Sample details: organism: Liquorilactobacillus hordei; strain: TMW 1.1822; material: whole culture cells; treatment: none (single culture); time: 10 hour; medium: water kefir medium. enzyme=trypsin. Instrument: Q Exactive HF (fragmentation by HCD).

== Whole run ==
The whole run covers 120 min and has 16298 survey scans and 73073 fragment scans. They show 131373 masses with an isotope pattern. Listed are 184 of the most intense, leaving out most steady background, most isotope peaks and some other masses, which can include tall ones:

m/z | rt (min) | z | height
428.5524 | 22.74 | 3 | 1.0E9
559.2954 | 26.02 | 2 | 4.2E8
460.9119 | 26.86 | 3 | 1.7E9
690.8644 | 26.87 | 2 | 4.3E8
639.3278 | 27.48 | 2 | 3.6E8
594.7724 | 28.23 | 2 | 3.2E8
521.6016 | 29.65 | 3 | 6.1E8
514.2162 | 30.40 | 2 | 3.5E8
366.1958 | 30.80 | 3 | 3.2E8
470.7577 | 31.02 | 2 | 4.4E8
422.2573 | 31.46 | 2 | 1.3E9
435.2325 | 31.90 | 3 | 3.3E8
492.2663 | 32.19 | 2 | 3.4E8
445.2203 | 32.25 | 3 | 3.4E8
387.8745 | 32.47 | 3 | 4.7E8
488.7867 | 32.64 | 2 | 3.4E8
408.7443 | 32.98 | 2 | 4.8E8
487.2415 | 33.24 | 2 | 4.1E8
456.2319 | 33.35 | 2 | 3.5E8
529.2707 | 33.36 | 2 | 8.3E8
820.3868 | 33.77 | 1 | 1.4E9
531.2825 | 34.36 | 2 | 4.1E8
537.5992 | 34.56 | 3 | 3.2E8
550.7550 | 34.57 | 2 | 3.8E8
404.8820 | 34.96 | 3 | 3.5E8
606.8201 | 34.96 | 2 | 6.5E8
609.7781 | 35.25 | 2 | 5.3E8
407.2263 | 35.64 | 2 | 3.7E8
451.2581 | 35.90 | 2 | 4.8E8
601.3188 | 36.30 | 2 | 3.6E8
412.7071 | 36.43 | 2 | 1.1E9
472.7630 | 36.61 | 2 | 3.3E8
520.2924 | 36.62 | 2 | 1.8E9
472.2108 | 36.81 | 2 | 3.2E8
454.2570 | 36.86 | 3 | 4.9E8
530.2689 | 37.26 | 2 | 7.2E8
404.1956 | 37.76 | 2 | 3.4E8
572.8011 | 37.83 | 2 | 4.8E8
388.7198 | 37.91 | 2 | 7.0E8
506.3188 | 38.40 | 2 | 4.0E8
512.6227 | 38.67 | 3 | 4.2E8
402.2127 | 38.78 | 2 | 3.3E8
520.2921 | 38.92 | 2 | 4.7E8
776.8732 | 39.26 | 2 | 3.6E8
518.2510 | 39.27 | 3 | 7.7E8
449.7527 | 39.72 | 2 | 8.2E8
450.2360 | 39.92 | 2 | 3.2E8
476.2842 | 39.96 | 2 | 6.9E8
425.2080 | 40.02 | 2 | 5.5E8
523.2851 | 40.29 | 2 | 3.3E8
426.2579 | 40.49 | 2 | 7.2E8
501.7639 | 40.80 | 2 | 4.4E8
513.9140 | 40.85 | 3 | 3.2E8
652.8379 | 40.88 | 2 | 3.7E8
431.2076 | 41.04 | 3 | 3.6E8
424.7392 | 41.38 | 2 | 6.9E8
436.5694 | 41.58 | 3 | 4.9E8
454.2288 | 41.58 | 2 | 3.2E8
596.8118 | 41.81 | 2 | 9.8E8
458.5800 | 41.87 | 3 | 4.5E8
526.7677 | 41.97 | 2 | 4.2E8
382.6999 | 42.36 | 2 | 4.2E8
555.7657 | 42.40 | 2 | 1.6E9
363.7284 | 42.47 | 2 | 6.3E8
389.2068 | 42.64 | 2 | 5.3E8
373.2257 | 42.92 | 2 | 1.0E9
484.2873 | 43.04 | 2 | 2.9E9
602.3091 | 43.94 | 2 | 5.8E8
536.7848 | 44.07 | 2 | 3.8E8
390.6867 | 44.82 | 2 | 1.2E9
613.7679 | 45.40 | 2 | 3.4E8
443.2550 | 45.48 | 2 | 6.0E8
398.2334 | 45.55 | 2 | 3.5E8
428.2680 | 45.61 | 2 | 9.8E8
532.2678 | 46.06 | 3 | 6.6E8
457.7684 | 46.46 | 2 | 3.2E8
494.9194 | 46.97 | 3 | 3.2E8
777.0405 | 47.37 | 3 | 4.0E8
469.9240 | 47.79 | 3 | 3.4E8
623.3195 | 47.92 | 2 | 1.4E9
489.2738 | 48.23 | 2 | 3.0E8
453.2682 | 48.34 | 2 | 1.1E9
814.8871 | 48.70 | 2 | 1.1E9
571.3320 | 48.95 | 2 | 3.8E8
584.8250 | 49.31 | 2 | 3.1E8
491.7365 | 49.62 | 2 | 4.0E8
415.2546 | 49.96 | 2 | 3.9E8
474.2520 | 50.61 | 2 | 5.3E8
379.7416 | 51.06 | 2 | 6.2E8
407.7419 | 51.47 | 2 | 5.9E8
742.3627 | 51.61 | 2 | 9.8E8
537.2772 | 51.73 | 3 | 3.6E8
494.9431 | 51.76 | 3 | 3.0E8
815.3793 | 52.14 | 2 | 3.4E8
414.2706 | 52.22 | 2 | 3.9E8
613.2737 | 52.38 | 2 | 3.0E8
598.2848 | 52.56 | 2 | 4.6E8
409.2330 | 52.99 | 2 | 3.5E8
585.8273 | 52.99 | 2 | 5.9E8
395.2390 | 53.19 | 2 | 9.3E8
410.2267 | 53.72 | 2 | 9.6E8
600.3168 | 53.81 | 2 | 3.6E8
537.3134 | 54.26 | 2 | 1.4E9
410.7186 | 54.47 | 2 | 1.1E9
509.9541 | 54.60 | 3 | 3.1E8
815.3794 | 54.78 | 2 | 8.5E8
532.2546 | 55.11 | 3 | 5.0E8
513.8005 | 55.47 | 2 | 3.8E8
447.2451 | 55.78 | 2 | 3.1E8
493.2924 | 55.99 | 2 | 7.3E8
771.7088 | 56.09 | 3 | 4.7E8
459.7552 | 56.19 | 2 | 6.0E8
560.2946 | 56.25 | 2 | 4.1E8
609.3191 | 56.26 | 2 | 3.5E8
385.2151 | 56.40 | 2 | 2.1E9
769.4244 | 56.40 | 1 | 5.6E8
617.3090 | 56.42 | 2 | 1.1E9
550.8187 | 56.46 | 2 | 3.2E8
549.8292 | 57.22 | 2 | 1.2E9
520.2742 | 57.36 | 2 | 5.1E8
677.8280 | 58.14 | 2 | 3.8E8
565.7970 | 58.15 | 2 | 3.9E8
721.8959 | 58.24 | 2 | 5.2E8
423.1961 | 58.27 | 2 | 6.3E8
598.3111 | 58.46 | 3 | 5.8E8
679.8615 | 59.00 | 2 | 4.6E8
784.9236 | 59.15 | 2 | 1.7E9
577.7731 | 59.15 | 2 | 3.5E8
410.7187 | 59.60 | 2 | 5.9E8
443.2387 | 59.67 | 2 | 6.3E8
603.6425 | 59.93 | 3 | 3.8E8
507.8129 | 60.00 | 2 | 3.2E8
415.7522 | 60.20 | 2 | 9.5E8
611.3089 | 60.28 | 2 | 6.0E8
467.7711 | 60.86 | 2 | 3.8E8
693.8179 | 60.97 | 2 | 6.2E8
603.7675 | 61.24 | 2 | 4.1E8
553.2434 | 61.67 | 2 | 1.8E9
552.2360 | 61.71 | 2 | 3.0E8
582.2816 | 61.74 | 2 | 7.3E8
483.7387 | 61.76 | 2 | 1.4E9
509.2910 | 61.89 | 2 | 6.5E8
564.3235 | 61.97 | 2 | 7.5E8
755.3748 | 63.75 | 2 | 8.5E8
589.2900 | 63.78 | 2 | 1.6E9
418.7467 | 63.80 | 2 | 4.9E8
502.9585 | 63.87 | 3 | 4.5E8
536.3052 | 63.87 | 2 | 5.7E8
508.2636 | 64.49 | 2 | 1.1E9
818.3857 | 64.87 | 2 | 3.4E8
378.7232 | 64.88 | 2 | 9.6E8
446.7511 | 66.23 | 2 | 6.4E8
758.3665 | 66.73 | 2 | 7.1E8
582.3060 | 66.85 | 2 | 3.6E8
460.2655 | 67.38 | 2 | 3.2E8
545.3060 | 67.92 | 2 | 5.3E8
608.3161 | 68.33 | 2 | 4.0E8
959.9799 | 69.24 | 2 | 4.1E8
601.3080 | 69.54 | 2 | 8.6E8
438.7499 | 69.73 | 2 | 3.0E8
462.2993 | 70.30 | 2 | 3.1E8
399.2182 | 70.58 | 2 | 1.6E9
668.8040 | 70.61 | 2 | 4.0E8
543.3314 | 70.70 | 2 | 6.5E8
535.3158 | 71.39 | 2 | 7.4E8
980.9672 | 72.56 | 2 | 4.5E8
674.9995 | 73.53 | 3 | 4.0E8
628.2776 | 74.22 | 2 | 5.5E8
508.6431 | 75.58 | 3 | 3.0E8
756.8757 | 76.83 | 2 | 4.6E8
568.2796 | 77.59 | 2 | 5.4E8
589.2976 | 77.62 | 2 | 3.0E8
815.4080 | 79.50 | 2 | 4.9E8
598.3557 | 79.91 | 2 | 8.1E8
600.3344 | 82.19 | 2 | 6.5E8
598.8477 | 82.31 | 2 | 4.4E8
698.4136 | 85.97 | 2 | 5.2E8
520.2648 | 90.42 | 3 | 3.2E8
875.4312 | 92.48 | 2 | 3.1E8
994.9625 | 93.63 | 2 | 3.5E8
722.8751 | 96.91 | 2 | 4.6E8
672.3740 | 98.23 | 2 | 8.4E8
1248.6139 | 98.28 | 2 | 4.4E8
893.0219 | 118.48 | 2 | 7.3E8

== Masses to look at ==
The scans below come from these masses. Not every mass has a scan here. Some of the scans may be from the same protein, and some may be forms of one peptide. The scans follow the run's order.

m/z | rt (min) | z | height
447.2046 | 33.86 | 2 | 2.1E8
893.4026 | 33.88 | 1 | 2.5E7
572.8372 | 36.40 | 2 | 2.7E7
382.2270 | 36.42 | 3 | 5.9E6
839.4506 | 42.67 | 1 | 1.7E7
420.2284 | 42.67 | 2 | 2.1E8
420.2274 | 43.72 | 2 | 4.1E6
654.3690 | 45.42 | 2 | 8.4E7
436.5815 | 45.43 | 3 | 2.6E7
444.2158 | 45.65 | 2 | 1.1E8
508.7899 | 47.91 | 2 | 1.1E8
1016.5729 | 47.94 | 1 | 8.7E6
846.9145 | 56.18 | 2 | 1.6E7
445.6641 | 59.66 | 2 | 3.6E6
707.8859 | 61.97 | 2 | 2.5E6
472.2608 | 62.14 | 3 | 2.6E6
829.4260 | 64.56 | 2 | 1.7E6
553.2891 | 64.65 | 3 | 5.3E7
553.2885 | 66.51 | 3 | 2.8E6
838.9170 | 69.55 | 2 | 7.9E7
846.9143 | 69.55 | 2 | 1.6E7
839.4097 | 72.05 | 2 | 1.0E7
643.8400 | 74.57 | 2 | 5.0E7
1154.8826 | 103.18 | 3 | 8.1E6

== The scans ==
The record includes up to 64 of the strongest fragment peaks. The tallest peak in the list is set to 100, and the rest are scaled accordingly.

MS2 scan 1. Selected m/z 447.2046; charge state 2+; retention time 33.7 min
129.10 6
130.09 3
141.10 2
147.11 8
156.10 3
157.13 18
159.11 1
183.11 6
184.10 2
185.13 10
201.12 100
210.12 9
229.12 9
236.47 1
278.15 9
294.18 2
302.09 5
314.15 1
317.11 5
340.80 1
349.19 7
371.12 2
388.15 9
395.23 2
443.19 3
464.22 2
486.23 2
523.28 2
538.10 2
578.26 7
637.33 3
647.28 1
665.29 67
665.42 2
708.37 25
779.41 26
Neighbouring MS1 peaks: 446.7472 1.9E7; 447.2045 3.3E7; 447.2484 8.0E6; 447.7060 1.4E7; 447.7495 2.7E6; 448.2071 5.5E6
Explained peaks:
147.11	y1
278.15	y2
349.19	y3
464.22	y4
578.26	y5
665.29	y6
229.12	b2
129.10	y1-18
130.09	y1-17
647.28	y6-18
201.12	a2
317.11	SND internal
388.15	SNDA internal
Putative peptide: DLSNDAMK, firm, 99%
Further peaks fit a co-eluting peptide: IAANQTFK, 2+, precursor 446.75. Ions: b2 185.13, y2 294.18, y3 395.23, y5 637.33, y6 708.37, y7 779.41

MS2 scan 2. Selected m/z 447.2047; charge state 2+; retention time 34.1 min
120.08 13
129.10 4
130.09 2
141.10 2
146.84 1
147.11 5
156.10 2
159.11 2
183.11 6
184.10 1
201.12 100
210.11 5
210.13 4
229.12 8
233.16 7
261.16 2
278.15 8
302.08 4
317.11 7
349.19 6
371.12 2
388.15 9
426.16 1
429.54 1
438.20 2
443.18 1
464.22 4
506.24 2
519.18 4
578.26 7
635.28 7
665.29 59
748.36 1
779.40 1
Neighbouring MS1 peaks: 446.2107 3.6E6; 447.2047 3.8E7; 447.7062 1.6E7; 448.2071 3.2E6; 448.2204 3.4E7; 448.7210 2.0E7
The same precursor as scan 1 and at about the same time. Recurring here: scan 1's b2, y1, y2, y3, y4, y5 and y6.
Explained peaks:
147.11	y1
278.15	y2
349.19	y3
464.22	y4
578.26	y5
665.29	y6
229.12	b2
129.10	y1-18
130.09	y1-17
201.12	a2
438.20	parent-18^2+
317.11	SND internal
388.15	SNDA internal
Putative peptide: DLSNDAMK, firm, 99%

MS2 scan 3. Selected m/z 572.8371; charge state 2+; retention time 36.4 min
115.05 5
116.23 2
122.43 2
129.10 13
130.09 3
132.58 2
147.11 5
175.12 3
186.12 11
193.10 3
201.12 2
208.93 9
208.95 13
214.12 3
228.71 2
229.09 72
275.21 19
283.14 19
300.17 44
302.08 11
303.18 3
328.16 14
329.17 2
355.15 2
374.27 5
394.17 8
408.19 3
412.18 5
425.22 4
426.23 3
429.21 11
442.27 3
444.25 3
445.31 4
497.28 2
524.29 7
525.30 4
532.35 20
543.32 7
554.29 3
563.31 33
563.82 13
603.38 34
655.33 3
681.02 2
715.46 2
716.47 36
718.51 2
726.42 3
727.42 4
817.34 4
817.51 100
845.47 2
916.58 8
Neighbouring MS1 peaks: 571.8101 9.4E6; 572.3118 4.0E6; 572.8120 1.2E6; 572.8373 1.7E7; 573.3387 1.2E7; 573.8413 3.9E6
Explained peaks:
147.11	y1
275.21	y2
374.27	y3
445.31	y4
532.35	y5
603.38	y6
716.47	y7
817.51	y8
916.58	y9
115.05	b2
229.09	b3
328.16	b4
429.21	b5
129.10	y1-18
130.09	y1-17
412.18	b5-17
300.17	a4
186.12	NV-28 internal
201.12	VT internal
214.12	NV internal
Putative peptide: GGNVTLASAVKK, firm, 99%

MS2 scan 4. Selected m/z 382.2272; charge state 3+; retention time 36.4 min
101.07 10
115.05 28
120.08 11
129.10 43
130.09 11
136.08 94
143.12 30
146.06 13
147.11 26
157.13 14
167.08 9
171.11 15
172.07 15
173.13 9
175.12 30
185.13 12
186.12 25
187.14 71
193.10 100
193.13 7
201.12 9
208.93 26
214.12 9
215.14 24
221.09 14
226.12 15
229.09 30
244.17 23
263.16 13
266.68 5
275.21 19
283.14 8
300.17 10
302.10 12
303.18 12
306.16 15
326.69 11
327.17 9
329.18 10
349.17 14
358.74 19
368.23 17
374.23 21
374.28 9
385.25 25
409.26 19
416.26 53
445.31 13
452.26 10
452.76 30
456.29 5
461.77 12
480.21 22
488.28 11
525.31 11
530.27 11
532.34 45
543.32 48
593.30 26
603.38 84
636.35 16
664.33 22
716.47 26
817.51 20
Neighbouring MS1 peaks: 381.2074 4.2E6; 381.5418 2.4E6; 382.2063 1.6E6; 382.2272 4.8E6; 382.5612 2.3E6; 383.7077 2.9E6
Same neutral mass as scan 3, in a different charge state and at about the same time. Shared peaks include that scan's y1, y2, y3, y4, y5, y6, y7 and y8.
Explained peaks:
147.11	y1
275.21	y2
374.28	y3
445.31	y4
532.34	y5
266.68	y5^2+
603.38	y6
716.47	y7
358.74	y7^2+
817.51	y8
409.26	y8^2+
115.05	b2
229.09	b3
129.10	y1-18
130.09	y1-17
329.18	ASAV internal
Putative peptide: GGNVTLASAVKK, firm, 99%

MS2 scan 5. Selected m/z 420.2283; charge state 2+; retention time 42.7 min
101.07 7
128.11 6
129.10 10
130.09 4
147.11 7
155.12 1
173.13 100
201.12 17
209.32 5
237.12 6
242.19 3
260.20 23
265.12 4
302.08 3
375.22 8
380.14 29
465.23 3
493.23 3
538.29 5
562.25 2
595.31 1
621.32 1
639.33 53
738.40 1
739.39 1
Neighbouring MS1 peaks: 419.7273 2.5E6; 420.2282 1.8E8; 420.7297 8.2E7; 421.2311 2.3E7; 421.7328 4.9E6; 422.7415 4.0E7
Explained peaks:
147.11	y1
260.20	y2
375.22	y3
538.29	y4
639.33	y5
738.40	y6
201.12	b2
465.23	b4
129.10	y1-18
130.09	y1-17
242.19	y2-18
621.32	y5-18
562.25	b5-18
173.13	a2
237.12	TY-28 internal
265.12	TY internal
380.14	TYD internal
493.23	TYDL internal
Putative peptide: TVTYDLK, firm, 99%

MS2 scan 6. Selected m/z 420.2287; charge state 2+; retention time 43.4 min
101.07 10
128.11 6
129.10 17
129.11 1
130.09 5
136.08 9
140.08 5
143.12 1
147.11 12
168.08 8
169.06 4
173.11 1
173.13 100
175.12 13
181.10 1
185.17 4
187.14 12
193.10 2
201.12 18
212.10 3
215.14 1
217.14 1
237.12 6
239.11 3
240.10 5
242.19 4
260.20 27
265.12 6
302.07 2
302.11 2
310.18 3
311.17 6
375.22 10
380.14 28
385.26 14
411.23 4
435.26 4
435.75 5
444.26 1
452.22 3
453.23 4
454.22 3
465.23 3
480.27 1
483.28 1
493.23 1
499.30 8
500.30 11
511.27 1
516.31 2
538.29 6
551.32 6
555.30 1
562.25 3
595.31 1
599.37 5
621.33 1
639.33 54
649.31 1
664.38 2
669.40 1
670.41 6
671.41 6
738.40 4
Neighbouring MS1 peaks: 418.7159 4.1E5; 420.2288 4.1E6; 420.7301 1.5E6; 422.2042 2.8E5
The same precursor as scan 5. Recurring here: that scan's b2, b4, y1, y2, y3, y4, y5 and y6.
Explained peaks:
147.11	y1
260.20	y2
375.22	y3
538.29	y4
639.33	y5
738.40	y6
201.12	b2
465.23	b4
129.10	y1-18
130.09	y1-17
242.19	y2-18
621.33	y5-18
311.17	y5-18^2+
562.25	b5-18
173.13	a2
411.23	parent-18^2+
237.12	TY-28 internal
265.12	TY internal
380.14	TYD internal
493.23	TYDL internal
136.08	immonium Y
Putative peptide: TVTYDLK, firm, 99%

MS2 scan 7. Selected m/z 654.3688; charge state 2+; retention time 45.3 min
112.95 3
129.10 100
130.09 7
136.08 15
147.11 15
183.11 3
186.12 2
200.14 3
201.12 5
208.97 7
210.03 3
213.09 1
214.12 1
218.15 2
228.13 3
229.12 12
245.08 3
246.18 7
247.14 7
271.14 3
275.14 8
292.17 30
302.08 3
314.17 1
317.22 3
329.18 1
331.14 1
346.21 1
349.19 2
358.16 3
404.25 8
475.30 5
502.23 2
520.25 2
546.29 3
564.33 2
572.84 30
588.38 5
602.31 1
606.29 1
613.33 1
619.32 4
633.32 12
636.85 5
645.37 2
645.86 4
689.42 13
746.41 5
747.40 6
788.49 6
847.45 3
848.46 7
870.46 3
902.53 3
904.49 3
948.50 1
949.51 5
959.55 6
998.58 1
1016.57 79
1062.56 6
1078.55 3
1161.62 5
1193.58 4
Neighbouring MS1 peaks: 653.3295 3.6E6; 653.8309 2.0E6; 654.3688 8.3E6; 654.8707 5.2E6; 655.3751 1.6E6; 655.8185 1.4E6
Explained peaks:
147.11	y1
246.18	y2
317.22	y3
404.25	y4
588.38	y6
689.42	y7
788.49	y8
902.53	y9
959.55	y10
1016.57	y11
572.84	y12^2+
292.17	b2
349.19	b3
520.25	b5
619.32	b6
904.49	b9
1062.56	b11
1161.62	b12
129.10	y1-18
130.09	y1-17
998.58	y11-18
564.33	y12-17^2+
275.14	b2-17
645.37	parent-18^2+
645.86	parent-17^2+
183.11	VT-18 internal
186.12	KG internal
201.12	VT internal
214.12	NV internal
271.14	GNV internal
329.18	ASAV internal
136.08	immonium Y
Putative peptide: YKGGNVTLASAVK, firm, 99%
Further peaks fit a co-eluting peptide: LDETTLSAEQAK, 2+, precursor 653.33. Ions: y2 218.15, b2 229.12, y3 346.21, b3 358.16, y5 546.29, y6 633.32, y7 746.41, y8 847.45, y9 948.50

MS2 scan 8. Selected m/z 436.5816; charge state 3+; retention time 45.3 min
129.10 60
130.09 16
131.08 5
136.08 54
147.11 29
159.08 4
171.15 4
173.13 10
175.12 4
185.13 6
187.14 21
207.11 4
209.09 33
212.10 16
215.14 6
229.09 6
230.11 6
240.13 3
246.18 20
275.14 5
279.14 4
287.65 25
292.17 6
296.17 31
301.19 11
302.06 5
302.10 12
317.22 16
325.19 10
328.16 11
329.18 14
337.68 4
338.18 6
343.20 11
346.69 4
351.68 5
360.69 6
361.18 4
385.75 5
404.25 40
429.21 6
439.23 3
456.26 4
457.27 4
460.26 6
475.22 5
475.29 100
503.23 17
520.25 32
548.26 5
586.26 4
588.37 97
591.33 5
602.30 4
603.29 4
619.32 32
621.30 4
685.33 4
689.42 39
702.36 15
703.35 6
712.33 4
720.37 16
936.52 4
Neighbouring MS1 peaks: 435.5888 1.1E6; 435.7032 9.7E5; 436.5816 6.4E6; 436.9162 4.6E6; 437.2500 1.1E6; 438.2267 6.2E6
The same neutral mass as scan 7, in a different charge state and at about the same time. The peaks in common include scan 7's b5, b6, y1, y2, y3, y4, y6 and y7.
Explained peaks:
147.11	y1
246.18	y2
317.22	y3
404.25	y4
475.29	y5
588.37	y6
689.42	y7
292.17	b2
520.25	b5
619.32	b6
720.37	b7
360.69	b7^2+
129.10	y1-18
130.09	y1-17
385.75	y8-18^2+
275.14	b2-17
503.23	b5-17
602.30	b6-17
702.36	b7-18
351.68	b7-18^2+
591.33	a6
131.08	AS-28 internal
159.08	AS internal
185.13	LA internal
187.14	TL-28 internal
212.10	ASA-18 internal
215.14	TL internal
229.09	GGN internal
230.11	ASA internal
328.16	GGNV internal
329.18	ASAV internal
343.20	LASA internal
136.08	immonium Y
Putative peptide: YKGGNVTLASAVK, firm, 99%

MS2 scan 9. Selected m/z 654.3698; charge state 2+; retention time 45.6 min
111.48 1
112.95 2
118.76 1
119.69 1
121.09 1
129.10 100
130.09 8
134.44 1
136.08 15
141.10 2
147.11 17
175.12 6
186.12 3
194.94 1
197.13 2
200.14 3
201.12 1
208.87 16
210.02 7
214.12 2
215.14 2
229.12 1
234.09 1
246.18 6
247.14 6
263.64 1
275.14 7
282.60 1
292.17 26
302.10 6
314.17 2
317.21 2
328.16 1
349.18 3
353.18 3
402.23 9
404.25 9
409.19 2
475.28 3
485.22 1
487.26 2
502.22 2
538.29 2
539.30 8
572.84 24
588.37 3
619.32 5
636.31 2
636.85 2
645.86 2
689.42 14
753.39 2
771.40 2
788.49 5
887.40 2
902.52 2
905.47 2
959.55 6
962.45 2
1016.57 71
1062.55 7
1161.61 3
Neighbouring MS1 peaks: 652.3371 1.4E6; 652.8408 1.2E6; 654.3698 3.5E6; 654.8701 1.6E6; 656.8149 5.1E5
The same precursor as scan 7 and at about the same time. The peaks in common include scan 7's y4, y6, y7, y8, y9, y10, y11 and y12^2+.
Explained peaks:
147.11	y1
246.18	y2
317.21	y3
404.25	y4
475.28	y5
588.37	y6
689.42	y7
788.49	y8
902.52	y9
959.55	y10
1016.57	y11
572.84	y12^2+
292.17	b2
349.18	b3
619.32	b6
1062.55	b11
1161.61	b12
129.10	y1-18
130.09	y1-17
275.14	b2-17
487.26	b10-18^2+
645.86	parent-17^2+
186.12	KG internal
197.13	TL-18 internal
201.12	VT internal
214.12	NV internal
215.14	TL internal
328.16	GGNV internal
136.08	immonium Y
Putative peptide: YKGGNVTLASAVK, firm, 99%

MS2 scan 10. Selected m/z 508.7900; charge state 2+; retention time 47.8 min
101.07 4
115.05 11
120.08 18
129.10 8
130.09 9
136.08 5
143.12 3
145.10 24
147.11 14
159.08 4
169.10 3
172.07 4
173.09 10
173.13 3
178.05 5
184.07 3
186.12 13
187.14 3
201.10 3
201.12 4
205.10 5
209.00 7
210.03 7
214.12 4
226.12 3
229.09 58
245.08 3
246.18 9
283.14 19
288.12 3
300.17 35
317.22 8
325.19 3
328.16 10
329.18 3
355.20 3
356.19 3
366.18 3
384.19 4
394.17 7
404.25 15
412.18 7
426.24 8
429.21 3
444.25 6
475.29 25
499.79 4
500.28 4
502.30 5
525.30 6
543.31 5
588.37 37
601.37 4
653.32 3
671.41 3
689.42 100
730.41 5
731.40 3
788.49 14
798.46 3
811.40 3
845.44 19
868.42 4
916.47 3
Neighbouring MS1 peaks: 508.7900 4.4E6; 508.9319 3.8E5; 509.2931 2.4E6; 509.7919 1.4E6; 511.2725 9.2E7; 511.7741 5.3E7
Compared with scan 3, the neutral mass is about 128.09 Da lighter. Recurring here: that scan's b2, b3, b4, b5 and y1. Moved by the same mass: scan 3's y3 to 246.18 (y2 here), y4 to 317.22 (y3 here), y5 to 404.25 (y4 here), y6 to 475.29 (y5 here), y7 to 588.37 (y6 here).
Explained peaks:
147.11	y1
246.18	y2
317.22	y3
404.25	y4
475.29	y5
588.37	y6
689.42	y7
788.49	y8
115.05	b2
229.09	b3
328.16	b4
429.21	b5
129.10	y1-18
130.09	y1-17
671.41	y7-18
412.18	b5-17
201.10	a3
300.17	a4
499.79	parent-18^2+
500.28	parent-17^2+
159.08	AS internal
172.07	GN internal
173.13	VT-28 internal
186.12	NV-28 internal
201.12	VT internal
214.12	NV internal
329.18	ASAV internal
Putative peptide: GGNVTLASAVK, firm, 99%

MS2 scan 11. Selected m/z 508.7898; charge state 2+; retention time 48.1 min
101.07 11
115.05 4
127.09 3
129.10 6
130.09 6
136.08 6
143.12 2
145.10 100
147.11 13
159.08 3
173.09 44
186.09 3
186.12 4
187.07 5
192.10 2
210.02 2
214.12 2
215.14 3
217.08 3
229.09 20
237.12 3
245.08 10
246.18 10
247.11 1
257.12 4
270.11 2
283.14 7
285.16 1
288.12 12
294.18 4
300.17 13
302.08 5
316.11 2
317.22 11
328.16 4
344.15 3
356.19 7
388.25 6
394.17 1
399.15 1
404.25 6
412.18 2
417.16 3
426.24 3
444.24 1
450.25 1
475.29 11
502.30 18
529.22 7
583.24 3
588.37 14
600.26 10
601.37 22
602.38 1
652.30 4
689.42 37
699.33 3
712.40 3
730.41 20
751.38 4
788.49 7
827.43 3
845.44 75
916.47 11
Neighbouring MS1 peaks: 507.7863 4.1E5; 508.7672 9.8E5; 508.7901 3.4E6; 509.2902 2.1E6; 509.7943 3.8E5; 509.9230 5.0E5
The same precursor as scan 10 and at about the same time. Shared peaks include that scan's y1, y2, y3, y4, y5, y6, y7 and y8.
Explained peaks:
147.11	y1
246.18	y2
317.22	y3
404.25	y4
475.29	y5
588.37	y6
689.42	y7
788.49	y8
115.05	b2
229.09	b3
328.16	b4
129.10	y1-18
130.09	y1-17
412.18	b5-17
300.17	a4
Putative peptide: GGNVTLASAVK, firm, 99%

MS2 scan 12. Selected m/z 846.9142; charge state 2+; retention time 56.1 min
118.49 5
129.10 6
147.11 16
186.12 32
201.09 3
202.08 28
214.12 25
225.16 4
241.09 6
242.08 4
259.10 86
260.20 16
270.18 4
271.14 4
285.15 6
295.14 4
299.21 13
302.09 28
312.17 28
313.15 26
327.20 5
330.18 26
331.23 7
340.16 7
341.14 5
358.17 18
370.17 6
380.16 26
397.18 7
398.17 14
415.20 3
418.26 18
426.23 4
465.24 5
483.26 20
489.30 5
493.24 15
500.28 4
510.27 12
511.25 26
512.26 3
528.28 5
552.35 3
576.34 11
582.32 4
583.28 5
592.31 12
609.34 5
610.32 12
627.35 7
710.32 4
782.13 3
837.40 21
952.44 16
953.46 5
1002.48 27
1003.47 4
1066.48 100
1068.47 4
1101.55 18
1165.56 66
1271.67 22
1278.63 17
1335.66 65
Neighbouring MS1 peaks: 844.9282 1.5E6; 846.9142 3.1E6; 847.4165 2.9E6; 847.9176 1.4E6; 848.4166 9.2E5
Explained peaks:
147.11	y1
260.20	y2
331.23	y3
418.26	y4
489.30	y5
576.34	y6
837.40	y8
952.44	y9
1066.48	y10
1165.56	y11
583.28	y11^2+
1278.63	y12
1335.66	y13
202.08	b2
259.10	b3
358.17	b4
415.20	b5
528.28	b6
627.35	b7
129.10	y1-18
1002.48	y10-64
1101.55	y11-64
241.09	b3-18
242.08	b3-17
340.16	b4-18
341.14	b4-17
397.18	b5-18
398.17	b5-17
510.27	b6-18
511.25	b6-17
609.34	b7-18
610.32	b7-17
330.18	a4
500.28	a6
186.12	VN-28 internal
214.12	VN internal
270.18	VGL internal
271.14	NGV internal
327.20	LVN internal
Putative peptide: SNGVGLVNDNM[Oxidation]SASALK, firm, 99%

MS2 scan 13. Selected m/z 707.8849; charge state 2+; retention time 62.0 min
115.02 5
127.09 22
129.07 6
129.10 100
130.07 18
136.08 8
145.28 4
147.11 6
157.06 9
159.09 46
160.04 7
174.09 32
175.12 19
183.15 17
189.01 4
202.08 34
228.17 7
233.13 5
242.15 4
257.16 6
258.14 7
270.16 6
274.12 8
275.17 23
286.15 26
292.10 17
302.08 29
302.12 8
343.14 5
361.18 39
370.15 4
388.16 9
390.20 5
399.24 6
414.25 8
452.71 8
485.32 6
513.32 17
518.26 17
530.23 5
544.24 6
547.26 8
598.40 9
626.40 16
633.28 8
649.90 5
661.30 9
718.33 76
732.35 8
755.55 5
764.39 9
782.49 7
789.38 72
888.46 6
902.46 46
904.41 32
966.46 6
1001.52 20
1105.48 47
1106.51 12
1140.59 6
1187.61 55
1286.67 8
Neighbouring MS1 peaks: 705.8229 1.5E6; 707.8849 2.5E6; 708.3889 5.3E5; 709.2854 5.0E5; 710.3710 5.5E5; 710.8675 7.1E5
Explained peaks:
147.11	y1
275.17	y2
390.20	y3
518.26	y4
633.28	y5
732.35	y6
789.38	y7
902.46	y8
1001.52	y9
1187.61	y10
1286.67	y11
228.17	b2
414.25	b3
513.32	b4
626.40	b5
782.49	b7
1140.59	b10
129.10	y1-18
257.16	y2-18
258.14	y2-17
485.32	a4
598.40	a5
399.24	WVI internal
159.09	immonium W
Putative peptide: KVWVIGVDQDQK, firm, 99%

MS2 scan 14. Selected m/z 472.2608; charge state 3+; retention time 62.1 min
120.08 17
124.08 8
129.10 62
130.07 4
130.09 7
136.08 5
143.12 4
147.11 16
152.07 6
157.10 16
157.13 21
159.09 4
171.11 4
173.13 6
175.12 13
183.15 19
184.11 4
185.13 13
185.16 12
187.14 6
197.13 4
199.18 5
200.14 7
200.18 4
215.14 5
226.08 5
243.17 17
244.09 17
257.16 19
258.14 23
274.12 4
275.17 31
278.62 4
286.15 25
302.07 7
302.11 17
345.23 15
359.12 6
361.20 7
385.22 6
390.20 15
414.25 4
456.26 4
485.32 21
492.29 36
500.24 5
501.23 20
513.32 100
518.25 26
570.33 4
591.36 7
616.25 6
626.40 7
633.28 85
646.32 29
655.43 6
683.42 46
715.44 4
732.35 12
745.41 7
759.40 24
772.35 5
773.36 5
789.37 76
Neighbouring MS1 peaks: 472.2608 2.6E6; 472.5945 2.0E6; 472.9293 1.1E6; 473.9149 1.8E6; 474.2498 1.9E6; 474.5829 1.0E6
Same neutral mass as scan 13, in a different charge state and at about the same time. Shared peaks include scan 13's b5, y1, y2, y3, y4, y5, y6 and y7.
Explained peaks:
147.11	y1
275.17	y2
390.20	y3
518.25	y4
633.28	y5
732.35	y6
789.37	y7
414.25	b3
513.32	b4
257.16	b4^2+
626.40	b5
683.42	b6
129.10	y1-18
130.09	y1-17
258.14	y2-17
500.24	y4-18
501.23	y4-17
616.25	y5-17
772.35	y7-17
200.18	a2
485.32	a4
655.43	a6
143.12	IG-28 internal
157.10	GV internal
171.11	IG internal
244.09	DQ internal
286.15	VW internal
359.12	DQD internal
385.22	VWV internal
456.26	WVIG internal
159.09	immonium W
Putative peptide: KVWVIGVDQDQK, firm, 99%

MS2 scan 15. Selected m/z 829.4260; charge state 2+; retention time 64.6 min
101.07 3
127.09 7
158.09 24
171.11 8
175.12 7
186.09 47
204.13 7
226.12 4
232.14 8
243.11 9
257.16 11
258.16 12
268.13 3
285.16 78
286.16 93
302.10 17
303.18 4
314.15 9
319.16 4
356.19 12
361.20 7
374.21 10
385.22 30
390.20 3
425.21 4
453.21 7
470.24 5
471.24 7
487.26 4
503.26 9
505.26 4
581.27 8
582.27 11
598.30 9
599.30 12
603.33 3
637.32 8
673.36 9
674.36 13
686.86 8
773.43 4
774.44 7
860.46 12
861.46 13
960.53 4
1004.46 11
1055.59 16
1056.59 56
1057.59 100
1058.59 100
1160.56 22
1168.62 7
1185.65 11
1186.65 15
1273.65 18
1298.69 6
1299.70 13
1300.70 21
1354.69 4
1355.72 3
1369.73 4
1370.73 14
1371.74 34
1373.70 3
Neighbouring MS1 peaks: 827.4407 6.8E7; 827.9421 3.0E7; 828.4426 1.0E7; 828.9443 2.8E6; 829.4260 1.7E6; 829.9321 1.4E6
Explained peaks:
204.13	y2
319.16	y3
390.20	y4
1004.46	y9
1160.56	y11
1273.65	y12
637.32	y12^2+
686.86	y13^2+
286.16	b2
385.22	b3
1354.69	y13-18
258.16	a2
101.07	immonium Q
Putative peptide: VWVIGVDQDQKADGK, good, 90%

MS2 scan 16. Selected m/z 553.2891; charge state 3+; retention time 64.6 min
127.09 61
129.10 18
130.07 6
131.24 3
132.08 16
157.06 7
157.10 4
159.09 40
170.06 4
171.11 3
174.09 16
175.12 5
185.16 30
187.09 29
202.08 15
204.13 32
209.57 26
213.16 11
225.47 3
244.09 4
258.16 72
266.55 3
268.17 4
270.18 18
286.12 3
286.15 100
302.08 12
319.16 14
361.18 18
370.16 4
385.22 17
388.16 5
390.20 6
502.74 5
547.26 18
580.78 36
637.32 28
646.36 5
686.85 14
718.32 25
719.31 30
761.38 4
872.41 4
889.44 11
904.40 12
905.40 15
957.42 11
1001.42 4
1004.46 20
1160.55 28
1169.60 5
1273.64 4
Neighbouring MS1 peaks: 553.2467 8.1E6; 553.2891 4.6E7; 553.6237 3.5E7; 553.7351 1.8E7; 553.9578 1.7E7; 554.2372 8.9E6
The same neutral mass as scan 15, in a different charge state and at about the same time. Recurring here: scan 15's y2, y3, y4, y9, y11, y12, y12^2+ and y13^2+.
Explained peaks:
204.13	y2
319.16	y3
390.20	y4
646.36	y6
761.38	y7
889.44	y8
1004.46	y9
502.74	y9^2+
1160.55	y11
580.78	y11^2+
1273.64	y12
637.32	y12^2+
686.85	y13^2+
286.15	b2
385.22	b3
129.10	y1-18
187.09	y4-17^2+
872.41	y8-17
258.16	a2
157.10	GV internal
171.11	IG internal
185.16	VI-28 internal
213.16	VI internal
244.09	DQ internal
270.18	VIG internal
159.09	immonium W
Putative peptide: VWVIGVDQDQKADGK, firm, 99%

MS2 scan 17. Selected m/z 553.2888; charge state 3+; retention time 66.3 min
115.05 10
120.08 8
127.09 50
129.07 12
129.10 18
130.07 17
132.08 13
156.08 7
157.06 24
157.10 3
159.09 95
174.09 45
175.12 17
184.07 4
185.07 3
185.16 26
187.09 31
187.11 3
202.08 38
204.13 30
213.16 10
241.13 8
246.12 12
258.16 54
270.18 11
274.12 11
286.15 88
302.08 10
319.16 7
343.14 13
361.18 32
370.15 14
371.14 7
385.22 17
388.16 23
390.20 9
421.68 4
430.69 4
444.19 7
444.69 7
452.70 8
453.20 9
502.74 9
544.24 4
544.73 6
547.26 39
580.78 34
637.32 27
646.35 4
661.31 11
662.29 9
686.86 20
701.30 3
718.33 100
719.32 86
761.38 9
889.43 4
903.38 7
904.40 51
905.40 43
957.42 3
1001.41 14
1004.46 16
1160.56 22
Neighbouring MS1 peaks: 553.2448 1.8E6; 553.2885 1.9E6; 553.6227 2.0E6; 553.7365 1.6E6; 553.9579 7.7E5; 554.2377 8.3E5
Same precursor as scan 16, but 2 min later. Shared peaks include that scan's y7, y8, y9, y9^2+, y11, y11^2+, y12^2+ and y13^2+.
Explained peaks:
204.13	y2
319.16	y3
390.20	y4
646.35	y6
761.38	y7
889.43	y8
1004.46	y9
502.74	y9^2+
1160.56	y11
580.78	y11^2+
637.32	y12^2+
686.86	y13^2+
286.15	b2
385.22	b3
129.10	y1-18
187.11	y2-17
187.09	y4-17^2+
258.16	a2
270.18	VIG internal
159.09	immonium W
Putative peptide: VWVIGVDQDQKADGK, firm, 99%

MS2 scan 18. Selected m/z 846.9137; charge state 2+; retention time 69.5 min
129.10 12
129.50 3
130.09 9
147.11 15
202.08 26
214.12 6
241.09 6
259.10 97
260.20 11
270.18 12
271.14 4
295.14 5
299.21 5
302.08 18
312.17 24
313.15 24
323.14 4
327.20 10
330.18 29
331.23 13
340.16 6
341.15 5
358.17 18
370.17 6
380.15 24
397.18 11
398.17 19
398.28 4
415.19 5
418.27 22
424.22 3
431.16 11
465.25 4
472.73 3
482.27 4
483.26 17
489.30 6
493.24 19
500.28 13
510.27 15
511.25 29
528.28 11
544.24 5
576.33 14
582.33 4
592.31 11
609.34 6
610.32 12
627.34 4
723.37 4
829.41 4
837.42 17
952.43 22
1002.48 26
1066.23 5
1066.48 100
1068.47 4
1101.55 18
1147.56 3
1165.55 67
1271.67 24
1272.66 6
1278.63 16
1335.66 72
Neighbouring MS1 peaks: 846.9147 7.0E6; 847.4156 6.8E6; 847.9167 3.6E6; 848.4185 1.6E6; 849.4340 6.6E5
Same precursor as scan 12, but 13 min later. The peaks in common include that scan's y5, y6, y8, y9, y10, y11, y12 and y13.
Explained peaks:
147.11	y1
260.20	y2
331.23	y3
418.27	y4
489.30	y5
576.33	y6
723.37	y7
837.42	y8
952.43	y9
1066.48	y10
1165.55	y11
1278.63	y12
1335.66	y13
202.08	b2
259.10	b3
358.17	b4
415.19	b5
528.28	b6
627.34	b7
129.10	y1-18
130.09	y1-17
1002.48	y10-64
1101.55	y11-64
241.09	b3-18
340.16	b4-18
341.15	b4-17
397.18	b5-18
398.17	b5-17
510.27	b6-18
511.25	b6-17
609.34	b7-18
610.32	b7-17
330.18	a4
500.28	a6
214.12	VN internal
270.18	VGL internal
271.14	NGV internal
327.20	LVN internal
Putative peptide: SNGVGLVNDNM[Oxidation]SASALK, firm, 99%

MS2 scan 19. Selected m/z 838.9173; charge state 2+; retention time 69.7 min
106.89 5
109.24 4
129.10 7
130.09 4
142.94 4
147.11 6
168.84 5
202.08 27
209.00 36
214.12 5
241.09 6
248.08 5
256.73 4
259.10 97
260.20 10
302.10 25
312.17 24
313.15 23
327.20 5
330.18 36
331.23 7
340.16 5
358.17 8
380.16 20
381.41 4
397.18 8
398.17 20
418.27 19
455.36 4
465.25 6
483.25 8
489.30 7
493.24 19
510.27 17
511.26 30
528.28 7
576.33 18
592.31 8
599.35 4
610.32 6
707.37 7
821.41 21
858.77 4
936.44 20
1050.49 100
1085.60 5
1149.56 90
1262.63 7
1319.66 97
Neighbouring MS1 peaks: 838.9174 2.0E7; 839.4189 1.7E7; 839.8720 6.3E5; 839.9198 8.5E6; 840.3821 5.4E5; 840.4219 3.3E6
Against scan 18, this peptide measures about 15.99 Da lighter. Recurring here: that scan's b4, b6, y1, y2, y3, y4, y5 and y6. Moved by the same mass: scan 18's y7 to 707.37, y8 to 821.41, y9 to 936.44, y10 to 1050.49, y11 to 1149.56.
Explained peaks:
147.11	y1
260.20	y2
331.23	y3
418.27	y4
489.30	y5
576.33	y6
707.37	y7
821.41	y8
936.44	y9
1050.49	y10
1149.56	y11
1262.63	y12
1319.66	y13
202.08	b2
259.10	b3
358.17	b4
528.28	b6
129.10	y1-18
130.09	y1-17
241.09	b3-18
340.16	b4-18
397.18	b5-18
398.17	b5-17
510.27	b6-18
511.26	b6-17
610.32	b7-17
330.18	a4
214.12	VN internal
327.20	LVN internal
Putative peptide: SNGVGLVNDNMSASALK, firm, 99%

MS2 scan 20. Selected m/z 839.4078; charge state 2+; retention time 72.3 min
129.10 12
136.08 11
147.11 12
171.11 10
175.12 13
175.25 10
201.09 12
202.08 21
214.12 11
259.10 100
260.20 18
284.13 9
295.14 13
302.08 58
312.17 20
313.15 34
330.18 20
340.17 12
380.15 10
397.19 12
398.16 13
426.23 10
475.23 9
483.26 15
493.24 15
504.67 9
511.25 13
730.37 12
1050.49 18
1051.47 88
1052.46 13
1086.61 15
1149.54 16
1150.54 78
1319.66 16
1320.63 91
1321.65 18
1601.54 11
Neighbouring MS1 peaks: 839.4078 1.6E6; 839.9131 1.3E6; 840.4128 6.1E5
Explained peaks:
147.11	y1
260.20	y2
1051.47	y10
1150.54	y11
202.08	b2
259.10	b3
129.10	y1-18
340.17	b4-18
397.19	b5-18
511.25	b6-17
171.11	GL internal
214.12	VN internal
Putative peptide: SNGVGLVNDN[Deamidated]MSASALK, tentative, 45% or SNGVGLVN[Deamidated]DNMSASALK, tentative, 40%
Too few site-determining ions to place the modification firmly.

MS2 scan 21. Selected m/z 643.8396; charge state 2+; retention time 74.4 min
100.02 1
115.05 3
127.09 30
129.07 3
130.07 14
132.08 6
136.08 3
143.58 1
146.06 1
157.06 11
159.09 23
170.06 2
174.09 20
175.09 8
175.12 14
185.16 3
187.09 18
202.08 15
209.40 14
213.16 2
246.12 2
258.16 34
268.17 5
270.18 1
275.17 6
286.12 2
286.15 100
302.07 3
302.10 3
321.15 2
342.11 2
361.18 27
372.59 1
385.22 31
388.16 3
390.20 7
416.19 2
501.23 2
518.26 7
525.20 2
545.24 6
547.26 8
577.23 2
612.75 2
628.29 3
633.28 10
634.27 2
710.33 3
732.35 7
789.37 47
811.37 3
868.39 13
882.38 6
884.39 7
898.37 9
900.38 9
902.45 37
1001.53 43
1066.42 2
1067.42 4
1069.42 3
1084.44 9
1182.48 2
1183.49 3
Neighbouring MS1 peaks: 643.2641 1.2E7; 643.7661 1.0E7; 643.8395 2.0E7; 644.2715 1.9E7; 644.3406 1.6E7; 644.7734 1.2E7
Against scan 13, this peptide measures about 128.09 Da lighter. Shared peaks include scan 13's y2, y3, y4, y5, y6, y7, y8 and y9. Moved by the same mass: that scan's b3 to 286.15 (b2 here), b4 to 385.22 (b3 here).
Explained peaks:
275.17	y2
390.20	y3
518.26	y4
633.28	y5
732.35	y6
789.37	y7
902.45	y8
1001.53	y9
286.15	b2
385.22	b3
501.23	y4-17
258.16	a2
185.16	VI-28 internal
213.16	VI internal
270.18	VIG internal
159.09	immonium W
Putative peptide: VWVIGVDQDQK, firm, 99%

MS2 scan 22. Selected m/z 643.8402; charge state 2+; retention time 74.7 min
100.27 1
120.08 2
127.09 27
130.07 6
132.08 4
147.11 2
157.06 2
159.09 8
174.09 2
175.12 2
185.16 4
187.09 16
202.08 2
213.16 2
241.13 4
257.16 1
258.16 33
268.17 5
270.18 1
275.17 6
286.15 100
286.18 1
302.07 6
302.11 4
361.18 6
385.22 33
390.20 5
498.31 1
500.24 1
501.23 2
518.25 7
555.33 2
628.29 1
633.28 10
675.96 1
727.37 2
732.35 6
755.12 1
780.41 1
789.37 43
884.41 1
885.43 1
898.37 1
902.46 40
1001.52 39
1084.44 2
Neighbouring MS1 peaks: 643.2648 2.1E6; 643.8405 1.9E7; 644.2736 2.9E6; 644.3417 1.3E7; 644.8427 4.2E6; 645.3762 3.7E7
The same precursor as scan 21 and at about the same time. Recurring here: that scan's y2, y3, y4, y5, y6, y7, y8 and y9.
Explained peaks:
147.11	y1
275.17	y2
390.20	y3
518.25	y4
633.28	y5
732.35	y6
789.37	y7
902.46	y8
1001.52	y9
286.15	b2
385.22	b3
498.31	b4
555.33	b5
257.16	y2-18
500.24	y4-18
501.23	y4-17
885.43	y8-17
258.16	a2
185.16	VI-28 internal
213.16	VI internal
270.18	VIG internal
159.09	immonium W
Putative peptide: VWVIGVDQDQK, firm, 99%

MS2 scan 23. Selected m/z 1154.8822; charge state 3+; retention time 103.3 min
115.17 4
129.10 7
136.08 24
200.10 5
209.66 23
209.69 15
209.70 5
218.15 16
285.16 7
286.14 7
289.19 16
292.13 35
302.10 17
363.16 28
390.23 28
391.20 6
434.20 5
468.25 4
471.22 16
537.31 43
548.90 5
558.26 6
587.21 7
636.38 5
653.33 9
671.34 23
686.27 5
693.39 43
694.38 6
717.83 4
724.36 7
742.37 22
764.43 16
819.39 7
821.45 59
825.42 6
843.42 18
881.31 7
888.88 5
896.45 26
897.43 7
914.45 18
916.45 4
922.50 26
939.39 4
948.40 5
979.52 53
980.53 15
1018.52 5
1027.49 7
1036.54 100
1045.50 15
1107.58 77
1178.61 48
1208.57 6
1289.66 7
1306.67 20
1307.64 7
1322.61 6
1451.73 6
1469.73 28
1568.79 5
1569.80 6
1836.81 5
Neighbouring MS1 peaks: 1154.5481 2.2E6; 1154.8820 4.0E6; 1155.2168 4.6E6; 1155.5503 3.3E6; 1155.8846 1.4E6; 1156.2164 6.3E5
Explained peaks:
218.15	y2
289.19	y3
390.23	y4
537.31	y5
636.38	y6
693.39	y7
764.43	y8
821.45	y9
922.50	y10
979.52	y11
1036.54	y12
1107.58	y13
1178.61	y14
1306.67	y15
1469.73	y16
1568.79	y17
286.14	b3
471.22	b5
558.26	b6
671.34	b7
742.37	b8
843.42	b9
914.45	b10
1045.50	b11
1208.57	b12
1322.61	b13
129.10	y1-18
1018.52	y12-18
1289.66	y15-17
1451.73	y16-18
653.33	b7-18
724.36	b8-18
825.42	b9-18
896.45	b10-18
897.43	b10-17
1027.49	b11-18
200.10	QA internal
285.16	VGQ internal
292.13	YQ internal
363.16	YQA internal
391.20	VYQ internal
136.08	immonium Y
1569.80	y17 M+1
Putative peptide: ADVGQSLATAMYNNNEDVVYQAAGGTGAGVFTAAK selected as M+1, good, 95%

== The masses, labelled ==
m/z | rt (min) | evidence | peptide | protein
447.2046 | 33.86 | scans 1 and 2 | DLSNDAMK | BMP family ABC transporter substrate-binding protein (A0A3Q8CY96)
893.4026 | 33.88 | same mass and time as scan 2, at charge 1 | DLSNDAMK | BMP family ABC transporter substrate-binding protein (A0A3Q8CY96)
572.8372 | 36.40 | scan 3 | GGNVTLASAVKK | BMP family ABC transporter substrate-binding protein (A0A3Q8CY96)
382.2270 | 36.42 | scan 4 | GGNVTLASAVKK | BMP family ABC transporter substrate-binding protein (A0A3Q8CY96)
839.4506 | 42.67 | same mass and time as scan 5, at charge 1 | TVTYDLK | BMP family ABC transporter substrate-binding protein (A0A3Q8CY96)
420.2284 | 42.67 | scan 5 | TVTYDLK | BMP family ABC transporter substrate-binding protein (A0A3Q8CY96)
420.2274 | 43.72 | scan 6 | TVTYDLK | BMP family ABC transporter substrate-binding protein (A0A3Q8CY96)
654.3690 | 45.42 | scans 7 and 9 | YKGGNVTLASAVK | BMP family ABC transporter substrate-binding protein (A0A3Q8CY96)
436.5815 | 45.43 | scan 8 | YKGGNVTLASAVK | BMP family ABC transporter substrate-binding protein (A0A3Q8CY96)
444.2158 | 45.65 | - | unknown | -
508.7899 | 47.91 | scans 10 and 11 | GGNVTLASAVK | BMP family ABC transporter substrate-binding protein (A0A3Q8CY96)
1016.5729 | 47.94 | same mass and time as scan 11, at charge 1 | GGNVTLASAVK | BMP family ABC transporter substrate-binding protein (A0A3Q8CY96)
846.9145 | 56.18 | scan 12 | SNGVGLVNDNM[Oxidation]SASALK | BMP family ABC transporter substrate-binding protein (A0A3Q8CY96)
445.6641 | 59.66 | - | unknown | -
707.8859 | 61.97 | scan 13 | KVWVIGVDQDQK | BMP family ABC transporter substrate-binding protein (A0A3Q8CY96)
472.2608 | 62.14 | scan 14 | KVWVIGVDQDQK | BMP family ABC transporter substrate-binding protein (A0A3Q8CY96)
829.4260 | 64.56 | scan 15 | VWVIGVDQDQKADGK | BMP family ABC transporter substrate-binding protein (A0A3Q8CY96)
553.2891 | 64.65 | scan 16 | VWVIGVDQDQKADGK | BMP family ABC transporter substrate-binding protein (A0A3Q8CY96)
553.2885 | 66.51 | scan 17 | VWVIGVDQDQKADGK | BMP family ABC transporter substrate-binding protein (A0A3Q8CY96)
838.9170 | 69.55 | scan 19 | SNGVGLVNDNMSASALK | BMP family ABC transporter substrate-binding protein (A0A3Q8CY96)
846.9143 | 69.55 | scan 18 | SNGVGLVNDNM[Oxidation]SASALK | BMP family ABC transporter substrate-binding protein (A0A3Q8CY96)
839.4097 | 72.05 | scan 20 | SNGVGLVNDN[Deamidated]MSASALK (site uncertain) | BMP family ABC transporter substrate-binding protein (A0A3Q8CY96)
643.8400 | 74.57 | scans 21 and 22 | VWVIGVDQDQK | BMP family ABC transporter substrate-binding protein (A0A3Q8CY96)
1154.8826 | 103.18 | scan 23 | ADVGQSLATAMYNNNEDVVYQAAGGTGAGVFTAAK selected as M+1 | BMP family ABC transporter substrate-binding protein (A0A3Q8CY96)

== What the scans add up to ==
- Scans 1, 2, 3, 4, 5, 6, 7, 8, 9, 10, 11, 12, 13, 14, 15, 16, 17, 18, 19, 20, 21, 22 and 23: 10 peptides of BMP family ABC transporter substrate-binding protein (BSQ49_11380, A0A3Q8CY96, Liquorilactobacillus hordei). These scans cover residues 205-239, 247-276, 283-290 and 298-321 of its 340 residues.